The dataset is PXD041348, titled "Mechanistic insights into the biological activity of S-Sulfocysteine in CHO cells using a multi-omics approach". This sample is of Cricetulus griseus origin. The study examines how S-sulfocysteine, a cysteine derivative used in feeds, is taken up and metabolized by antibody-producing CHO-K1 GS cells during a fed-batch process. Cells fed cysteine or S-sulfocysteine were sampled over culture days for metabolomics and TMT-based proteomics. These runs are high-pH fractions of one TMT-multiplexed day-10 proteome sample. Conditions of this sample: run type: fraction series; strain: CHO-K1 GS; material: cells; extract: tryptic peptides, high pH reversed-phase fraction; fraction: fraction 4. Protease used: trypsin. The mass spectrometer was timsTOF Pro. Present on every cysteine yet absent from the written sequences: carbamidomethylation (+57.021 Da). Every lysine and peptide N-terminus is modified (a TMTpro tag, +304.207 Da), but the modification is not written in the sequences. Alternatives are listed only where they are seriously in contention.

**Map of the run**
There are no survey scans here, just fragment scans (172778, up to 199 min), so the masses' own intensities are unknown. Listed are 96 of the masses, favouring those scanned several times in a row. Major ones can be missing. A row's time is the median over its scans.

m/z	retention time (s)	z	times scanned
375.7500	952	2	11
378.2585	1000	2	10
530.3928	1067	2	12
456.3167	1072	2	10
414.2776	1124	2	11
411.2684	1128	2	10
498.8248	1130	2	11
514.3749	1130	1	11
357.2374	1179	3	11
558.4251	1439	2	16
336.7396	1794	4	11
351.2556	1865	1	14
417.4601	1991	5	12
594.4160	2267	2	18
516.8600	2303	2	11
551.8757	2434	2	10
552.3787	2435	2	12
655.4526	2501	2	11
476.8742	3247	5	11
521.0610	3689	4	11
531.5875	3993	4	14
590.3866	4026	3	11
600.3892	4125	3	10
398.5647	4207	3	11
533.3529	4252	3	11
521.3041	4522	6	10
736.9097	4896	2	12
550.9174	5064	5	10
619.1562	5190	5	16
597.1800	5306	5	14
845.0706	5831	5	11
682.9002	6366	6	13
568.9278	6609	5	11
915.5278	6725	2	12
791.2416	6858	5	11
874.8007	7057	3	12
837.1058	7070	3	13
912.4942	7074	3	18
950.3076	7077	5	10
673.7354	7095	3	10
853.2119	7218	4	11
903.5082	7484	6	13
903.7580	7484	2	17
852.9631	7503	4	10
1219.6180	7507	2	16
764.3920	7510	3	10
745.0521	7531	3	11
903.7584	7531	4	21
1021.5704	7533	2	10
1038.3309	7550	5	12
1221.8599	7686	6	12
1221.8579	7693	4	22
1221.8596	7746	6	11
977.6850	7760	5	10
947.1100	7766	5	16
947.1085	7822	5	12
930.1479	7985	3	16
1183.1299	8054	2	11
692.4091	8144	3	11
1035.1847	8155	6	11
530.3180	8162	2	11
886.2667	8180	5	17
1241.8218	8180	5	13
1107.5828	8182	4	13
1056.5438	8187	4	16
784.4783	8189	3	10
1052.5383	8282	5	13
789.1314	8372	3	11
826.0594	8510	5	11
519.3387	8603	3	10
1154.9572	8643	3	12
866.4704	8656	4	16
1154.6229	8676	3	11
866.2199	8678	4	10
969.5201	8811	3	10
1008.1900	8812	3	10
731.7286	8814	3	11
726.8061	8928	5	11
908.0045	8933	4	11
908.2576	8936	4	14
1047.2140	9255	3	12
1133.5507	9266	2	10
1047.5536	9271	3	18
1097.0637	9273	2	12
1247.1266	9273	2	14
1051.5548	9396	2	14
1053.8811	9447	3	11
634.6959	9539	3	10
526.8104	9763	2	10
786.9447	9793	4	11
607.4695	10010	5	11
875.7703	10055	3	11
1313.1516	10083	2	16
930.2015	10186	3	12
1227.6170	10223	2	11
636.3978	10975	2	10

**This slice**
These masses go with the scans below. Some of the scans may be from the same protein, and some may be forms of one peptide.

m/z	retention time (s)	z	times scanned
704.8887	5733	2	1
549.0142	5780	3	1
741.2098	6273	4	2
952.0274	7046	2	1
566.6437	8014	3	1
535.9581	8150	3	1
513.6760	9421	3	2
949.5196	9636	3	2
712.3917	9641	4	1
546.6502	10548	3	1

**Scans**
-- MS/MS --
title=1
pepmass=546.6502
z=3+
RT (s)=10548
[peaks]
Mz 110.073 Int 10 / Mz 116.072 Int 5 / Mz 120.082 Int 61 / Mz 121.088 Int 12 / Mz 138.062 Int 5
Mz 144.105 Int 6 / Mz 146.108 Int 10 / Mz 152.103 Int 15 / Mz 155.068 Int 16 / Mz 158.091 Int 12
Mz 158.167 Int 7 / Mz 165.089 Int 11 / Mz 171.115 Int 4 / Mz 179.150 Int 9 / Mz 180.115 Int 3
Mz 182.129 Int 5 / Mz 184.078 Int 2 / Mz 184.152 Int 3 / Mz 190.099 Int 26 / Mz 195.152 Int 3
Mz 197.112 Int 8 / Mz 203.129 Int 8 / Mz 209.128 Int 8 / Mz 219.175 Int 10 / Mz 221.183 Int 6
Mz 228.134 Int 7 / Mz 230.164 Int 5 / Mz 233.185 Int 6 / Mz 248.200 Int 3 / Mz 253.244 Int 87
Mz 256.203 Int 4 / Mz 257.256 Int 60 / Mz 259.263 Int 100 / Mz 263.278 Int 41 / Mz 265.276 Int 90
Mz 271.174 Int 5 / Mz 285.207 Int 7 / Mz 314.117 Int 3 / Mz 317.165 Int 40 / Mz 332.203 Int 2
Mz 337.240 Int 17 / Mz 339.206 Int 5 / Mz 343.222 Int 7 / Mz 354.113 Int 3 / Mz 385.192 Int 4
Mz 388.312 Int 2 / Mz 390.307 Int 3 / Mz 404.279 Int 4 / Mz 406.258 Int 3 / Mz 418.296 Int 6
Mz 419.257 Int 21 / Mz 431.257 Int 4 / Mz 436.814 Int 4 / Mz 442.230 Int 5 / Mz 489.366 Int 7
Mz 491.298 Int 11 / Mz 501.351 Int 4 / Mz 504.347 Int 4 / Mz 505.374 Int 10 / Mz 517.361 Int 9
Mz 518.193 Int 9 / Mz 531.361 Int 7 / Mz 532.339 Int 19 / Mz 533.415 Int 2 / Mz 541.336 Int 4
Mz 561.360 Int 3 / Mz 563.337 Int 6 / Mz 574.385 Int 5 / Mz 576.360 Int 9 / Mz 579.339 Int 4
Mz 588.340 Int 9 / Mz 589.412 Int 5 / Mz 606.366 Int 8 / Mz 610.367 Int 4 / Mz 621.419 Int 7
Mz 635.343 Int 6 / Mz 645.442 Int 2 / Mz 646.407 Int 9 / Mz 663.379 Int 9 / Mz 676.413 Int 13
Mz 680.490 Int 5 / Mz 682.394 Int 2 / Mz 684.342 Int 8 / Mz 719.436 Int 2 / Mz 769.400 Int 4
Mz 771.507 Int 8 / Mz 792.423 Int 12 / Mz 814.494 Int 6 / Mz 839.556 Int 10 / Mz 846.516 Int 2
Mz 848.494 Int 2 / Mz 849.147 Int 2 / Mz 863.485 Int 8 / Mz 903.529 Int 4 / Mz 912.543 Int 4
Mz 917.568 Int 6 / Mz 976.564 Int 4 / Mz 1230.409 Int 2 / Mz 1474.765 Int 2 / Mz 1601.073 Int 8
What each peak is:
563.337	y4
676.413	y5 +L
846.516	y7 +AV
419.257	b1 +N
532.339	b2 +I
663.379	b3 +M
792.423	b4 +E
158.091	y1-NH3
504.347	a2
120.082	Imm-F
Shortlist:
1. NIMEAVLQLFR (90%)
From: Golgi-specific brefeldin A-resistance guanine nucleotide exchange factor 1 (GBF1, Q9R1D7)

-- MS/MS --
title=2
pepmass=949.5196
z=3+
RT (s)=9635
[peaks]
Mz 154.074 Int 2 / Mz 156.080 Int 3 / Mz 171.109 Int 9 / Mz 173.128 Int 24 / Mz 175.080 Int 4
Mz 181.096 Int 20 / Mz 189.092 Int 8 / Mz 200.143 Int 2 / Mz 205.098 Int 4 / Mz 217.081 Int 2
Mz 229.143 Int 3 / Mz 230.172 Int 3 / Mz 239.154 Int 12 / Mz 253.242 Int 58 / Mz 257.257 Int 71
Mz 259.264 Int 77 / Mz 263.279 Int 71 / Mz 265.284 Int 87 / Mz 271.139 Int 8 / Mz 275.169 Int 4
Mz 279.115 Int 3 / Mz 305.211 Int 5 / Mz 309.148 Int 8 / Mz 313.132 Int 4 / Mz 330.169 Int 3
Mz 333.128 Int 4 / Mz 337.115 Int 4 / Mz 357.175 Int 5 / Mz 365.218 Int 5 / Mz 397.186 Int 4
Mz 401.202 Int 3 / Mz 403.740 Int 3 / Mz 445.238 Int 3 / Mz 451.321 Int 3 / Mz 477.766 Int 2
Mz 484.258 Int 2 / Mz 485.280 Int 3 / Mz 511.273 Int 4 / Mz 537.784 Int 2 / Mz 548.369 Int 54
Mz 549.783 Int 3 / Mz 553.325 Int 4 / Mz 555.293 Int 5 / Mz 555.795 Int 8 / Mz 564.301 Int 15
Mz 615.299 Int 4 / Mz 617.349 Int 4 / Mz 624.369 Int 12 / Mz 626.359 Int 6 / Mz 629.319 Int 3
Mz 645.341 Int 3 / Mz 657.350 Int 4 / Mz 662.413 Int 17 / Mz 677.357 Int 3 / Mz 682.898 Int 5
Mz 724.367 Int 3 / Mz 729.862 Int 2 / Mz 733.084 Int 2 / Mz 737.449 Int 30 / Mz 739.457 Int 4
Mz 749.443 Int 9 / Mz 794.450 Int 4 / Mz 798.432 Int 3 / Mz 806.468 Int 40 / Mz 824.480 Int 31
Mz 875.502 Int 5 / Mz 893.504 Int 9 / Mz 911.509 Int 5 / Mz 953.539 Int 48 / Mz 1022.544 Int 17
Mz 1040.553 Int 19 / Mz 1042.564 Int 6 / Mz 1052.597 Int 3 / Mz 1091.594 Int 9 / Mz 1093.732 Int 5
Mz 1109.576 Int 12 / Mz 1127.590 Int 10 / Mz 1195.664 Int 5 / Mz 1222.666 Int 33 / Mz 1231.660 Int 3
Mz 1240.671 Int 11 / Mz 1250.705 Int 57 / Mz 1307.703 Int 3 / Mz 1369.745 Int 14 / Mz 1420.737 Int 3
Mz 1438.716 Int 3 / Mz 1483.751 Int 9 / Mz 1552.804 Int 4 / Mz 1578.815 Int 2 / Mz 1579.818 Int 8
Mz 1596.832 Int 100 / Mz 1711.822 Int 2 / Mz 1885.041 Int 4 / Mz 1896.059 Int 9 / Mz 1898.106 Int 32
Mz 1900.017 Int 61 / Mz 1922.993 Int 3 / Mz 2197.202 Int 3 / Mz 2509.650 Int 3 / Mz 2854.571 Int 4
What each peak is:
451.321	y1 +K
548.369	y2 +P
662.413	y3 +N
749.443	y4 +S
806.468	y5 +G
403.740	y5++
953.539	y6 +F
1052.597	y7 +V
1250.705	y9 +PT
553.325	b2 +FT
624.369	b3 +A
737.449	b4 +L
824.480	b5 +S
911.509	b6 +S
1040.553	b7 +E
1127.590	b8 +S
1240.671	b9 +I
1483.751	b11 +EN
1596.832	b12 +L
617.349	y9-NH3++
893.504	b6-H2O
1022.544	b7-H2O
1109.576	b8-H2O
1222.666	b9-H2O
1578.815	b12-H2O
1579.818	b12-NH3
205.098	int(FG)
217.081	int(SE)
357.175	int(IEN)
305.211	intact tag
Shortlist:
1. FTALSSESIENLPTVFGSNPK (99%)
From: Golgi-specific brefeldin A-resistance guanine nucleotide exchange factor 1 (GBF1, Q9R1D7)

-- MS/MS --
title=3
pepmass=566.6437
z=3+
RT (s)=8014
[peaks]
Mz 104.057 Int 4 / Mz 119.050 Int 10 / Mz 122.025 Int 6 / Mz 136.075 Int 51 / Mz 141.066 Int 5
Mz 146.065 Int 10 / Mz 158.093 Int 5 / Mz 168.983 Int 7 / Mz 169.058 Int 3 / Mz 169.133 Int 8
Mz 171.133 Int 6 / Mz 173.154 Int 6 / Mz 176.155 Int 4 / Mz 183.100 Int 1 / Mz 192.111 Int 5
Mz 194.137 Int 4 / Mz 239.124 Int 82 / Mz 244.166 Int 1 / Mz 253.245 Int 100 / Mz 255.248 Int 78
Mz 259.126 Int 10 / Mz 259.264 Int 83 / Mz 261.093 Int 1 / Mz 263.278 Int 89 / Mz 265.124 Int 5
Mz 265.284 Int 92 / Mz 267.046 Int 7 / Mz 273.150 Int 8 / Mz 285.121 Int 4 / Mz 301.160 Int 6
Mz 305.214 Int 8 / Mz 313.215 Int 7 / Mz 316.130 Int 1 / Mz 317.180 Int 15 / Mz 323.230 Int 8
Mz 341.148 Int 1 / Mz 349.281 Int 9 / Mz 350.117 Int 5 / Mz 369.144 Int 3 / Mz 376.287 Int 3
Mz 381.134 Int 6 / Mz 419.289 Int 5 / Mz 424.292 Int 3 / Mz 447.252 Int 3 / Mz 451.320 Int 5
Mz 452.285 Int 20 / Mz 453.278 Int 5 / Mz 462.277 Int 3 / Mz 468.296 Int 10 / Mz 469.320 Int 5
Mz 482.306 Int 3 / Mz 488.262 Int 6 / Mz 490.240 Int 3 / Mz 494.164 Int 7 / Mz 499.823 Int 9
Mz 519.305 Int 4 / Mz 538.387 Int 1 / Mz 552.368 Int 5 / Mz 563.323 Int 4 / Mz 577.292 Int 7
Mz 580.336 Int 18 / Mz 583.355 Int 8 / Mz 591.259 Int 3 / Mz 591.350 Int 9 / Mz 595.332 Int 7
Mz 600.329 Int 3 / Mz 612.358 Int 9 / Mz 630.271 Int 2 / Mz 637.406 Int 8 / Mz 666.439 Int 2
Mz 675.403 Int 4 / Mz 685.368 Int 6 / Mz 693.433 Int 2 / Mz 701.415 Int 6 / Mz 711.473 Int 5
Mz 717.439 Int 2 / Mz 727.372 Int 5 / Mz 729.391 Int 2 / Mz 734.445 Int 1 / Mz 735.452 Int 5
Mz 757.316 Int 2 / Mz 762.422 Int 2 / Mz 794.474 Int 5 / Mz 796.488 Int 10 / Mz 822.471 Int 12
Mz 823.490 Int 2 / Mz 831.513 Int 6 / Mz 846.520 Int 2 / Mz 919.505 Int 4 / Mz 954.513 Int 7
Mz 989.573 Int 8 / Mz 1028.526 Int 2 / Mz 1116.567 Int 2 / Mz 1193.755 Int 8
What each peak is:
451.320	y1 +K
452.285	b1 +F
580.336	b2 +Q
693.433	b3 +L
822.471	b4 +E
1116.567	b6 +MY
563.323	b2-NH3
675.403	b3-H2O
424.292	a1
794.474	a4
136.075	Imm-Y
305.214	intact tag
Shortlist:
1. FQLEMYMK (65%)
2. another sequence or form (35%)
From: Golgi-specific brefeldin A-resistance guanine nucleotide exchange factor 1 (GBF1, Q9R1D7), if the peptide is right

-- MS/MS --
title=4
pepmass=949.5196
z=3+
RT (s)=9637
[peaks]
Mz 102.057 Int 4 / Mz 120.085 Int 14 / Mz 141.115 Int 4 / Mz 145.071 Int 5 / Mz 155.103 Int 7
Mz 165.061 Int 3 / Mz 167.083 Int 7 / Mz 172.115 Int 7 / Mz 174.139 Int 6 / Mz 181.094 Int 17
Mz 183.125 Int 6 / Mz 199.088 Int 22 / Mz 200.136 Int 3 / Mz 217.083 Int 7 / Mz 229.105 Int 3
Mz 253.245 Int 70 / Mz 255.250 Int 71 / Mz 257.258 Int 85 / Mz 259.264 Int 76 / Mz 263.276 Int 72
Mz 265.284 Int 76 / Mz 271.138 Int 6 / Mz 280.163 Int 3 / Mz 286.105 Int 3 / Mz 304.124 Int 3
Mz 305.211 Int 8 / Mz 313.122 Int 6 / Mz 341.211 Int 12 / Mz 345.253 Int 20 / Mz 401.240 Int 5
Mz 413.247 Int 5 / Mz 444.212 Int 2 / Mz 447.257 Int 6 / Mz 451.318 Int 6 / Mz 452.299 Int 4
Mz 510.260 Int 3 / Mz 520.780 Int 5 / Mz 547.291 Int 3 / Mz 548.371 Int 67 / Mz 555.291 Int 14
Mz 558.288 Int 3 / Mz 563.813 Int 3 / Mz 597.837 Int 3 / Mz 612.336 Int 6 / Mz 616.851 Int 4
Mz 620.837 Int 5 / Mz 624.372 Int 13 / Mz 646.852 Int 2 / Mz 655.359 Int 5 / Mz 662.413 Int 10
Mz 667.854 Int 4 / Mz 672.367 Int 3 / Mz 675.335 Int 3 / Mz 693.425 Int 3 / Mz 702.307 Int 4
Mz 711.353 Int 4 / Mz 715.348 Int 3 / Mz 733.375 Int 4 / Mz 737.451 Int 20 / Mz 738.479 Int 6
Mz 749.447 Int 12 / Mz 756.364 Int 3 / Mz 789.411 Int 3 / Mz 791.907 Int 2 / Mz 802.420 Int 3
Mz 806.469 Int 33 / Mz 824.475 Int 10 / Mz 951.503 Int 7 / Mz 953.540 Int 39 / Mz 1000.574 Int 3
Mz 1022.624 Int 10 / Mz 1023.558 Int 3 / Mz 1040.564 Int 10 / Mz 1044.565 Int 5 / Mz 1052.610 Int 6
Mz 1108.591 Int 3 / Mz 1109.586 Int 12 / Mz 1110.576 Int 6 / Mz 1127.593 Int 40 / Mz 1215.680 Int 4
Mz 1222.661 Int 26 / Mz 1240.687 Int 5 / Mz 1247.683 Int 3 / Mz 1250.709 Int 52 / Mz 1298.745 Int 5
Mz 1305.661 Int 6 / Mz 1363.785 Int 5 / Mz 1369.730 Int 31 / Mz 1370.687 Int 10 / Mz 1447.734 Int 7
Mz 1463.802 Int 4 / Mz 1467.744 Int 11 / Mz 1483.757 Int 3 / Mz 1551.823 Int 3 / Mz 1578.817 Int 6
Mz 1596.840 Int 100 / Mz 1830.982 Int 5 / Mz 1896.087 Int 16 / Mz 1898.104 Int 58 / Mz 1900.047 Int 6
Same precursor as scan 2 and at about the same time. Recurring here: that scan's y1, y2, y3, y4, y5, y6, y7 and y9.
What each peak is:
451.318	y1 +K
548.371	y2 +P
662.413	y3 +N
749.447	y4 +S
806.469	y5 +G
953.540	y6 +F
1052.610	y7 +V
1250.709	y9 +PT
1363.785	y10 +L
624.372	b3 +FTA
737.451	b4 +L
824.475	b5 +S
1040.564	b7 +SE
1127.593	b8 +S
1240.687	b9 +I
1369.730	b10 +E
1483.757	b11 +N
1596.840	b12 +L
616.851	y9-H2O++
1109.586	b8-H2O
1222.661	b9-H2O
1578.817	b12-H2O
444.212	int(SIEN)
Shortlist:
1. FTALSSESIENLPTVFGSNPK (99%)
From: Golgi-specific brefeldin A-resistance guanine nucleotide exchange factor 1 (GBF1, Q9R1D7)

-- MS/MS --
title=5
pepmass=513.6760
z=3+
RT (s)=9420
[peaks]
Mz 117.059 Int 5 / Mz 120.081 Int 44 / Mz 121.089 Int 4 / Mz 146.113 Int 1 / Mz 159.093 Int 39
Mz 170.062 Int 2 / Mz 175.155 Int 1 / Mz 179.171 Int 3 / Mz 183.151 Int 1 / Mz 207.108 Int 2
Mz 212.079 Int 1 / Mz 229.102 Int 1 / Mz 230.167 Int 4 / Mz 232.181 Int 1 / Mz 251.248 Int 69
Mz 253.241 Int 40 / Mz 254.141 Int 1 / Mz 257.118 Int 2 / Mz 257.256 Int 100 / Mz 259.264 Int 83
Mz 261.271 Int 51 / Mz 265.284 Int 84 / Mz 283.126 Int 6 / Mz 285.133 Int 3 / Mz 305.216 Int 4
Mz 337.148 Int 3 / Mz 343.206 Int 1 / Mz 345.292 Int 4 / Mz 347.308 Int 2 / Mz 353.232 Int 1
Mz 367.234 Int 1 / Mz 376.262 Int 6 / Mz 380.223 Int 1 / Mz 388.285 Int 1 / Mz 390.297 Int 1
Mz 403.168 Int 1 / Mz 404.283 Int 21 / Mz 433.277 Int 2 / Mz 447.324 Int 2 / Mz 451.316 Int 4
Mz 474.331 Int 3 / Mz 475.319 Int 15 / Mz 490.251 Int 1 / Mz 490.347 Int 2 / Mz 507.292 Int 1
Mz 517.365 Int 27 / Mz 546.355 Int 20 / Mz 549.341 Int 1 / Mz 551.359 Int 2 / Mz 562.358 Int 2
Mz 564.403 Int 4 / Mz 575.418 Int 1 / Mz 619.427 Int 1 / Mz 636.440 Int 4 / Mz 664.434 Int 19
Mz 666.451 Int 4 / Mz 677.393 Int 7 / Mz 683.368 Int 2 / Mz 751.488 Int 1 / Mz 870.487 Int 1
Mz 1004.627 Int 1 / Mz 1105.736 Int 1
What each peak is:
451.316	y1 +K
404.283	b1 +V
517.365	b2 +L
664.434	b3 +F
1004.627	y6-H2O
636.440	a3
120.081	Imm-F
305.216	intact tag
Shortlist:
1. VLFPLLTK (80%)
2. another sequence or form (20%)
From: Golgi-specific brefeldin A-resistance guanine nucleotide exchange factor 1 (GBF1, Q9R1D7), if the peptide is right

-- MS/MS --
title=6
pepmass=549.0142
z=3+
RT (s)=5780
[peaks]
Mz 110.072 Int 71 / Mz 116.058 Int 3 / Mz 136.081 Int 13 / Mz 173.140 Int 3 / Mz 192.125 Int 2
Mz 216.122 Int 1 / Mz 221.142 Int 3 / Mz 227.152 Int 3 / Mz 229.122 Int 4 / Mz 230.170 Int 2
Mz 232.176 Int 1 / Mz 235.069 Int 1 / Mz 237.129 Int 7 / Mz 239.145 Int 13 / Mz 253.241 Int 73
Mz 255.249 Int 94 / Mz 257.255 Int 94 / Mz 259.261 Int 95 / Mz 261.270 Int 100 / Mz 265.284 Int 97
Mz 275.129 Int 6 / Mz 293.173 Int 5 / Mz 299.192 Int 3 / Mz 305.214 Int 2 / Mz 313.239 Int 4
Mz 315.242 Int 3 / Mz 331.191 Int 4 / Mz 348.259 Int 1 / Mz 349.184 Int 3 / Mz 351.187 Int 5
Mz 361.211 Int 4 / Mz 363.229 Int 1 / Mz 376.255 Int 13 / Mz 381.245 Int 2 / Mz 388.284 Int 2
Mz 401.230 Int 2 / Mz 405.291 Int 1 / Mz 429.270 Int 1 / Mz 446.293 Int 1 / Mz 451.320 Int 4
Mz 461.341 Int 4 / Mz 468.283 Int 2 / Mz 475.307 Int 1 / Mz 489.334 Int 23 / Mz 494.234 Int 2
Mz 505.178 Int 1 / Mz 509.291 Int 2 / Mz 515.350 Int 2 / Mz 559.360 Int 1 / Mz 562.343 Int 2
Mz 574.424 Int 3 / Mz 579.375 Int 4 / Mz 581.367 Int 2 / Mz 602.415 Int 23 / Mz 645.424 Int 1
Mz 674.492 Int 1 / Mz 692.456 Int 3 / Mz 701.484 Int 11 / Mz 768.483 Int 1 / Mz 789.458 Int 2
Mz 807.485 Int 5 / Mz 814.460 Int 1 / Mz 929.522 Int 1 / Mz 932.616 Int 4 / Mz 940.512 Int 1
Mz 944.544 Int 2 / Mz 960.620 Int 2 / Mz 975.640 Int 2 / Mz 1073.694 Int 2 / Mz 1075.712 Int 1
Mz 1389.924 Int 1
What each peak is:
451.320	y1 +K
579.375	y2 +Q
692.456	y3 +L
807.485	y4 +D
944.544	y5 +H
376.255	b1 +A
489.334	b2 +L
602.415	b3 +L
701.484	b4 +V
562.343	y2-NH3
468.283	b6-H2O++
348.259	a1
461.341	a2
574.424	a3
110.072	Imm-H
305.214	intact tag
Shortlist:
1. ALLVHDLQK (99%)
From: Golgi-specific brefeldin A-resistance guanine nucleotide exchange factor 1 (GBF1, Q9R1D7)

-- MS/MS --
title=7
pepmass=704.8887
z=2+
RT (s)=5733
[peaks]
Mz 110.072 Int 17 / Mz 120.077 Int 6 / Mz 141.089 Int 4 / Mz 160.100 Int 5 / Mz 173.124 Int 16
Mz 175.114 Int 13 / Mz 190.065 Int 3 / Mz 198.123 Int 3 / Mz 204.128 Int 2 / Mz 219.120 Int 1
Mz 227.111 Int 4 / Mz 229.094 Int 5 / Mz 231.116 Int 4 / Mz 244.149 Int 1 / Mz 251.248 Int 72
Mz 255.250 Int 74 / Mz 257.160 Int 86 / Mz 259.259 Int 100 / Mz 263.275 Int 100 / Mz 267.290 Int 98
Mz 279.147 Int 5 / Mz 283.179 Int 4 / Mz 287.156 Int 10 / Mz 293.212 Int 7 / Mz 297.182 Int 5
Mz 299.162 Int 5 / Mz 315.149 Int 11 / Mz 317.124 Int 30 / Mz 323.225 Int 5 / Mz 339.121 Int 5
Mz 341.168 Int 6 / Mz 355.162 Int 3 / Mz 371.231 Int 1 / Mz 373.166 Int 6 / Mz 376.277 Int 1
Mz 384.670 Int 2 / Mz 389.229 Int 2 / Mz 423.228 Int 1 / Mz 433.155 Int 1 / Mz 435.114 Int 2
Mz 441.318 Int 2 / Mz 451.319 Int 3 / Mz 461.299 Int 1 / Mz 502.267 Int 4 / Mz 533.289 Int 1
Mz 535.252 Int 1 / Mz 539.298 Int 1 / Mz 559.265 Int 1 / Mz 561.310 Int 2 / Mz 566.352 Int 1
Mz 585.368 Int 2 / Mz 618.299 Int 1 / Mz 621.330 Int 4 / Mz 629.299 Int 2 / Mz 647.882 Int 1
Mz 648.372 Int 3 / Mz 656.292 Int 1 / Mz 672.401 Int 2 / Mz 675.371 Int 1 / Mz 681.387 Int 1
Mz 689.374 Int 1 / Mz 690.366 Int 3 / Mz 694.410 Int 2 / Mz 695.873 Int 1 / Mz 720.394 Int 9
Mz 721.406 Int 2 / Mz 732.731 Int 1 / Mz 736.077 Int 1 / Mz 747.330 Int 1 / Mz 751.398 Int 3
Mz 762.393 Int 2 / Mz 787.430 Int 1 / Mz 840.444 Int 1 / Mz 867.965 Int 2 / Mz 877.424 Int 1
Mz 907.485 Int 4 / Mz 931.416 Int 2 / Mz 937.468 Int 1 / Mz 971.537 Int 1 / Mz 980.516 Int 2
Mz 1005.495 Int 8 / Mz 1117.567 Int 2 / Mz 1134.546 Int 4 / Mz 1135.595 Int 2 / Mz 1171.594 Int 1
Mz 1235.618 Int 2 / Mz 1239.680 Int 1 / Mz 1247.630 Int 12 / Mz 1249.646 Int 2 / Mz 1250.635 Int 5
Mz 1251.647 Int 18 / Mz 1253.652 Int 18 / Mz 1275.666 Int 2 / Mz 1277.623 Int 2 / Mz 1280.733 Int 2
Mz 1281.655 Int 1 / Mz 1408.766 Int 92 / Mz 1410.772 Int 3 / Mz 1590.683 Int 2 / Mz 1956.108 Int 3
What each peak is:
689.374	y5
1005.495	y8 +GCV
461.299	b2 +VG
621.330	b3 +C
720.394	b4 +V
1135.595	b7 +WQT
257.160	y2-NH3
1117.567	b7-H2O
695.873	p-H2O++
1408.766	p
Shortlist:
1. VGCVWQTVR (90%)
From: Golgi-specific brefeldin A-resistance guanine nucleotide exchange factor 1 (GBF1, Q9R1D7)

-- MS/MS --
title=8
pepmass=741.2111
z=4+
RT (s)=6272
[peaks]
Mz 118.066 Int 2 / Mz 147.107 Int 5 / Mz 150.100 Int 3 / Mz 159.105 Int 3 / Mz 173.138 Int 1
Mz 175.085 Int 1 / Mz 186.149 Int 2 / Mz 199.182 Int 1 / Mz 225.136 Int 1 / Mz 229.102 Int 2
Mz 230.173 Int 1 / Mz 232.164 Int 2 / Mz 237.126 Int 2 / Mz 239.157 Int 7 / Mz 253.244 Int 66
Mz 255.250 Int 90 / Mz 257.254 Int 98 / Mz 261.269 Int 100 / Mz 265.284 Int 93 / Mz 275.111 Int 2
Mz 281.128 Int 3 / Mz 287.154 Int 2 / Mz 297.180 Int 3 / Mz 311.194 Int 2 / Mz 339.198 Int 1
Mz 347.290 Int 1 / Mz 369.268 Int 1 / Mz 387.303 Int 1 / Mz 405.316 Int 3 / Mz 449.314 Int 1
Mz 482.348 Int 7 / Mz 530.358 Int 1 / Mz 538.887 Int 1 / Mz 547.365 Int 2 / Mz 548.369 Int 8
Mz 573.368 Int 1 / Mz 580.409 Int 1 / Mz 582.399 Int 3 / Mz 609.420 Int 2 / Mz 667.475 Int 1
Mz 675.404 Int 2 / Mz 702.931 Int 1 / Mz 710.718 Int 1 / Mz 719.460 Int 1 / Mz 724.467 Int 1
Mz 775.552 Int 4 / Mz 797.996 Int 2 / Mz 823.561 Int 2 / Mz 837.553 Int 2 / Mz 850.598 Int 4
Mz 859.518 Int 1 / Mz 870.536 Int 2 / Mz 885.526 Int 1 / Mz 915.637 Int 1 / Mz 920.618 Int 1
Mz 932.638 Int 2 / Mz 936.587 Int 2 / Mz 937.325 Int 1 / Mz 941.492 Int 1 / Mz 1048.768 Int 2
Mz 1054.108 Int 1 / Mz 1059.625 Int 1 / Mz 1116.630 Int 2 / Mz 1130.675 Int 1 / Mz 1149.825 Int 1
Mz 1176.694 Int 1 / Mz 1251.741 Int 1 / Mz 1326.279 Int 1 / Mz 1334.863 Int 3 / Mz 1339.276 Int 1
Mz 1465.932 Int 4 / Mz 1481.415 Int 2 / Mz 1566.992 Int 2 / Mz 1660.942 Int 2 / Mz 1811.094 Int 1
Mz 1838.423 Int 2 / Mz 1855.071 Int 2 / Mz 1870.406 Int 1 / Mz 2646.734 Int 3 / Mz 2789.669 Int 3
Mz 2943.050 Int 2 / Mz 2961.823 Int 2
What each peak is:
548.369	y2 +PK
369.268	b1++ +K
850.598	b2 +L
482.348	b3++ +L
538.887	b4++ +I
870.536	b10++
580.409	b5-H2O++
609.420	b6-NH3++
724.467	b8-NH3++
1481.415	p++
2961.823	p
Shortlist:
1. KLLITGTEQFNQKPK (90%)
From: Golgi-specific brefeldin A-resistance guanine nucleotide exchange factor 1 (GBF1, Q9R1D7)

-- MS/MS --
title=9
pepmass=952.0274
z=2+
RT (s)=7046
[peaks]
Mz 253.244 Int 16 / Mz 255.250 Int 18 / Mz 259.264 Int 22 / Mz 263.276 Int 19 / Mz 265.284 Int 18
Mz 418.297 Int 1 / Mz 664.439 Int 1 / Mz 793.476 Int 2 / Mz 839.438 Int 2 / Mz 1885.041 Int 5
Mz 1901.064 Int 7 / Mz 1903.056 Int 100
What each peak is:
839.438	y5
418.297	b1 +I
664.439	b3 +FV
793.476	b4 +E
1903.056	p
Shortlist:
1. IFVEASLNGGCK (90%)
From: Golgi-specific brefeldin A-resistance guanine nucleotide exchange factor 1 (GBF1, Q9R1D7)

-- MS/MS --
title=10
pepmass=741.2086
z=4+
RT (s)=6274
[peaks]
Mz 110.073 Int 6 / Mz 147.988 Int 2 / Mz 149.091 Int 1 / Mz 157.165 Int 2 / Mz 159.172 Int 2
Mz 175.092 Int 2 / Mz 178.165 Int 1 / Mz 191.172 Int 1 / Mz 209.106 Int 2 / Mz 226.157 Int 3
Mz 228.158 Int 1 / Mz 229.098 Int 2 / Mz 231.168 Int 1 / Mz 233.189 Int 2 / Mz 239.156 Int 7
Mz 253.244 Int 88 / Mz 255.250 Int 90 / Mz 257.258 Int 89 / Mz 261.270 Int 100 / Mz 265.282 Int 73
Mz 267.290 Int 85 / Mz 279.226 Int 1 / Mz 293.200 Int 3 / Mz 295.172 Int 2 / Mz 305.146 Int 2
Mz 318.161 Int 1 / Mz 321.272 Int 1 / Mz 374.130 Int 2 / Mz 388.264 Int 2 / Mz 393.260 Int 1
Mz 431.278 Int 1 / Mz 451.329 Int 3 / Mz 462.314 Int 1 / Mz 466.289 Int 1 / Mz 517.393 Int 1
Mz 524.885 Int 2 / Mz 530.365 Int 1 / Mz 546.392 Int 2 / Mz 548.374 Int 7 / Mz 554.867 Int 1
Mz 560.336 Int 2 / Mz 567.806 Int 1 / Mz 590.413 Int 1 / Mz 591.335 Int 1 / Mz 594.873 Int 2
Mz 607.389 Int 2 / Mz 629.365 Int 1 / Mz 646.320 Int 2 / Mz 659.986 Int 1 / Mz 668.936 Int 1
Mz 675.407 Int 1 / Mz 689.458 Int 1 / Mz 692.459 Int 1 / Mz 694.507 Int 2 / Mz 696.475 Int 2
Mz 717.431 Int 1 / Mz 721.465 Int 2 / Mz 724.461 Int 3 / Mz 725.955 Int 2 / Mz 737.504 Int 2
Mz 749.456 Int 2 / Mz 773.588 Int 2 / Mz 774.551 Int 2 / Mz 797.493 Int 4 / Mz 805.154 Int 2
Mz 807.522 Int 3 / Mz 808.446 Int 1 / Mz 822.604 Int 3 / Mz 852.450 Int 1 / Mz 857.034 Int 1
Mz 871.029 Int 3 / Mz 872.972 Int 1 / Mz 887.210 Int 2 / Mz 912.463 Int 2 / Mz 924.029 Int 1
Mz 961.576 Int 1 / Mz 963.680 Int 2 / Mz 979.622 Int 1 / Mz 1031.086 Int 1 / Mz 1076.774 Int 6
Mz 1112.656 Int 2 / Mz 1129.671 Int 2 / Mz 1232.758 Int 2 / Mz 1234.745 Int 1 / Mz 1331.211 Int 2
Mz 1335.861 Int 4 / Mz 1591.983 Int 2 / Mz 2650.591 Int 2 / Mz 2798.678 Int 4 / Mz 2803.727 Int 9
What each peak is:
548.374	y2 +PK
554.867	y4++ +QK
749.456	y7++ +QFN
629.365	y11+++
737.504	b1 +K
963.680	b3 +LL
1076.774	b4 +I
1335.861	b7 +TGT
530.365	b4-NH3++
724.461	b8-NH3++
822.604	a2
Shortlist:
1. KLLITGTEQFNQKPK (90%)
From: Golgi-specific brefeldin A-resistance guanine nucleotide exchange factor 1 (GBF1, Q9R1D7)

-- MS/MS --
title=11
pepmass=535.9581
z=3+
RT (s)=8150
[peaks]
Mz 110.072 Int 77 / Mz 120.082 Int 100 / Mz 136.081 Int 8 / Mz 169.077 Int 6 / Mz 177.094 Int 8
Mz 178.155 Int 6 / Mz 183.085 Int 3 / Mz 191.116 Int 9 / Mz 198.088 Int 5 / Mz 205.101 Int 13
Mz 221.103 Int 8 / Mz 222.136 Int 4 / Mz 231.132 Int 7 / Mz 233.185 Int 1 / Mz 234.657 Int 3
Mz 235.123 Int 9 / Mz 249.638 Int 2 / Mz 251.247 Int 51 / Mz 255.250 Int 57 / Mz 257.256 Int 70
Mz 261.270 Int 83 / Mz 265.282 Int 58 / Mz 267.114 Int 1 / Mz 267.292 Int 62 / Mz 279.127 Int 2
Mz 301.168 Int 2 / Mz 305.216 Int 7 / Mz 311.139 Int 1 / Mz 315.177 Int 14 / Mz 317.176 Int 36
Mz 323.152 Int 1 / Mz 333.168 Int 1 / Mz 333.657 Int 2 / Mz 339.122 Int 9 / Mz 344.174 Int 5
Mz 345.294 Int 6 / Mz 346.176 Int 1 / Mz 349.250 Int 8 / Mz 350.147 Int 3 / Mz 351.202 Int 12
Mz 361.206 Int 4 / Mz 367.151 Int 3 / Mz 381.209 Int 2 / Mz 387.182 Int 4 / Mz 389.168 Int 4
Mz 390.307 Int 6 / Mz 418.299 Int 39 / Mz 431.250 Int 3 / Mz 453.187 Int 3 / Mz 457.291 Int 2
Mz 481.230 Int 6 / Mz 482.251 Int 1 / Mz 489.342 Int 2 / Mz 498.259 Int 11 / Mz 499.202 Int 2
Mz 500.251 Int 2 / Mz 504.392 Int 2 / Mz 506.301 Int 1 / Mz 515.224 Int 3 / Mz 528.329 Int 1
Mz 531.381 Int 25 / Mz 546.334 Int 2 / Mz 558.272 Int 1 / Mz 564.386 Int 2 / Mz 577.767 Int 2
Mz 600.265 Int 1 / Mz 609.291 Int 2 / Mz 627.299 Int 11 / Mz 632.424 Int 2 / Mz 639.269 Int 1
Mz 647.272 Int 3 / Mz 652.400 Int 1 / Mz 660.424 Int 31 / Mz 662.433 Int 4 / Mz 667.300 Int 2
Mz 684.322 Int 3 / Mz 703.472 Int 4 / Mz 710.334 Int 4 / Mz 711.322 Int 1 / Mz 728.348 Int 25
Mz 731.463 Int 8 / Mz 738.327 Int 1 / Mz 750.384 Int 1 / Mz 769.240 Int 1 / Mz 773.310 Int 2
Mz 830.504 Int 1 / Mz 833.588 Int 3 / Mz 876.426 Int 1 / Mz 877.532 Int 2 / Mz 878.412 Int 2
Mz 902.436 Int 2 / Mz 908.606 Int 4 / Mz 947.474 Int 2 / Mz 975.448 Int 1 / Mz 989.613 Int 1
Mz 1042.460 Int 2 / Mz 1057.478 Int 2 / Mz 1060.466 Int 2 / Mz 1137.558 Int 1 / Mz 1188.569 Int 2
What each peak is:
498.259	y3 +HWR
627.299	y4 +E
728.348	y5 +T
1188.569	y9
418.299	b1 +L
531.381	b2 +L
660.424	b3 +E
731.463	b4 +A
344.174	y2-NH3
481.230	y3-NH3
609.291	y4-H2O
710.334	y5-H2O
711.322	y5-NH3
1057.478	y8-H2O
390.307	a1
632.424	a3
703.472	a4
453.187	int(EHW)
515.224	int(FTEH)
110.072	Imm-H
120.082	Imm-F
305.216	intact tag
Shortlist:
1. LLEAFTEHWR (99%)
From: Golgi-specific brefeldin A-resistance guanine nucleotide exchange factor 1 (GBF1, Q9R1D7)

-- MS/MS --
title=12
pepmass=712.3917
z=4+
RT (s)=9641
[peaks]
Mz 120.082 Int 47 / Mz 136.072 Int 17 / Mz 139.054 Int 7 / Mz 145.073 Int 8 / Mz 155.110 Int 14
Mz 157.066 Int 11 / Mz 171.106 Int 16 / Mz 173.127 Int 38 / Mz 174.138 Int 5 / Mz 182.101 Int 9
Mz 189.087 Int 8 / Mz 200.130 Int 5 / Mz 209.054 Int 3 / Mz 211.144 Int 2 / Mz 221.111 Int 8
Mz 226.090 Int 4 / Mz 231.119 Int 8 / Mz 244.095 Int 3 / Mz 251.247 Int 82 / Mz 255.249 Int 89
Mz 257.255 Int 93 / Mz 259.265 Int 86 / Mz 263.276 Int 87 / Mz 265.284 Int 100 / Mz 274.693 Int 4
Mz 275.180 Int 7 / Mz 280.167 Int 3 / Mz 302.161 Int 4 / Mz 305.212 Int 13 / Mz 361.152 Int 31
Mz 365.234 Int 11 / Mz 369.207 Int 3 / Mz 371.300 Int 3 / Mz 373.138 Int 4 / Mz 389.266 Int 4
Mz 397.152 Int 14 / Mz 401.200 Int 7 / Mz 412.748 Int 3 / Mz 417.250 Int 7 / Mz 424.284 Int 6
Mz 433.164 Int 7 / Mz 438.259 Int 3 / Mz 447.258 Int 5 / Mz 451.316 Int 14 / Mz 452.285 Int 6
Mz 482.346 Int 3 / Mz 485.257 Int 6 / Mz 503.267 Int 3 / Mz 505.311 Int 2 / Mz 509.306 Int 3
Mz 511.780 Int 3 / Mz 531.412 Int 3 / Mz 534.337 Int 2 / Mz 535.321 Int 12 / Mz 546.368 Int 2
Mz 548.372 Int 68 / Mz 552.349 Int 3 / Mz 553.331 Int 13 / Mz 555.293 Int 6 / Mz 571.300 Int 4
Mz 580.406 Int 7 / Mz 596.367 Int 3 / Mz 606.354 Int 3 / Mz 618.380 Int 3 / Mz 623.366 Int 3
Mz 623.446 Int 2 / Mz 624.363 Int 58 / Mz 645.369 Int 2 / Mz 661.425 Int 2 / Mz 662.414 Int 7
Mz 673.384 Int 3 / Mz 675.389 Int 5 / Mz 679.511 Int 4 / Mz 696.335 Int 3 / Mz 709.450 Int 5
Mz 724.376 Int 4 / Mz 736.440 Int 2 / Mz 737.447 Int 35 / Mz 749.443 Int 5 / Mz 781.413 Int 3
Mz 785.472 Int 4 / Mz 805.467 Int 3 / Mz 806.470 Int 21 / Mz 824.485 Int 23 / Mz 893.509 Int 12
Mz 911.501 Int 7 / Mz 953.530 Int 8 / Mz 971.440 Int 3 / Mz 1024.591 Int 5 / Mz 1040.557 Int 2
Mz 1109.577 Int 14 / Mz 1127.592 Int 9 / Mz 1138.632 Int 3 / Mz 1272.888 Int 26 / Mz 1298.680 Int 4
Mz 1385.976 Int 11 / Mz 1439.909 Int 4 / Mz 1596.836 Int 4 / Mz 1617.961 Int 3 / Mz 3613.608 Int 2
Same neutral mass as scan 2, in a different charge state and at about the same time. Shared peaks include that scan's b8, b12, y1, y2, y3, y4, y5 and y6.
What each peak is:
451.316	y1 +K
548.372	y2 +P
274.693	y2++
662.414	y3 +N
749.443	y4 +S
806.470	y5 +G
953.530	y6 +F
452.285	b1 +F
553.331	b2 +T
624.363	b3 +A
737.447	b4 +L
824.485	b5 +S
911.501	b6 +S
1040.557	b7 +E
1127.592	b8 +S
1596.836	b12
673.384	y10-H2O++
535.321	b2-H2O
606.354	b3-H2O
893.509	b6-H2O
1109.577	b8-H2O
424.284	a1
596.367	a3
120.082	Imm-F
305.212	intact tag
Shortlist:
1. FTALSSESIENLPTVFGSNPK (99%)
From: Golgi-specific brefeldin A-resistance guanine nucleotide exchange factor 1 (GBF1, Q9R1D7)

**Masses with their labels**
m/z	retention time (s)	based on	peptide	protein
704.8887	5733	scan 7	VGCVWQTVR	GBF1
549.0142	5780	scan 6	ALLVHDLQK	GBF1
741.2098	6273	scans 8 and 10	KLLITGTEQFNQKPK	GBF1
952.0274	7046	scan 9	IFVEASLNGGCK	GBF1
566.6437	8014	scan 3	FQLEMYMK (uncertain)	GBF1, if the peptide is right
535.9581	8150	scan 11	LLEAFTEHWR	GBF1
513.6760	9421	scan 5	VLFPLLTK (uncertain)	GBF1, if the peptide is right
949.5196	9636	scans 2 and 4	FTALSSESIENLPTVFGSNPK	GBF1
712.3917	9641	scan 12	FTALSSESIENLPTVFGSNPK	GBF1
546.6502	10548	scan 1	NIMEAVLQLFR	GBF1

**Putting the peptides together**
- Scans 1, 2, 4, 6, 7, 8, 9, 10, 11 and 12: 7 peptides of Golgi-specific brefeldin A-resistance guanine nucleotide exchange factor 1 (GBF1, Q9R1D7). These scans cover residues 699-713, 799-808, 982-1002, 1027-1037, 1169-1177, 1420-1431 and 1571-1579 of its 1856 residues. Scans 3 and 5 may belong here too.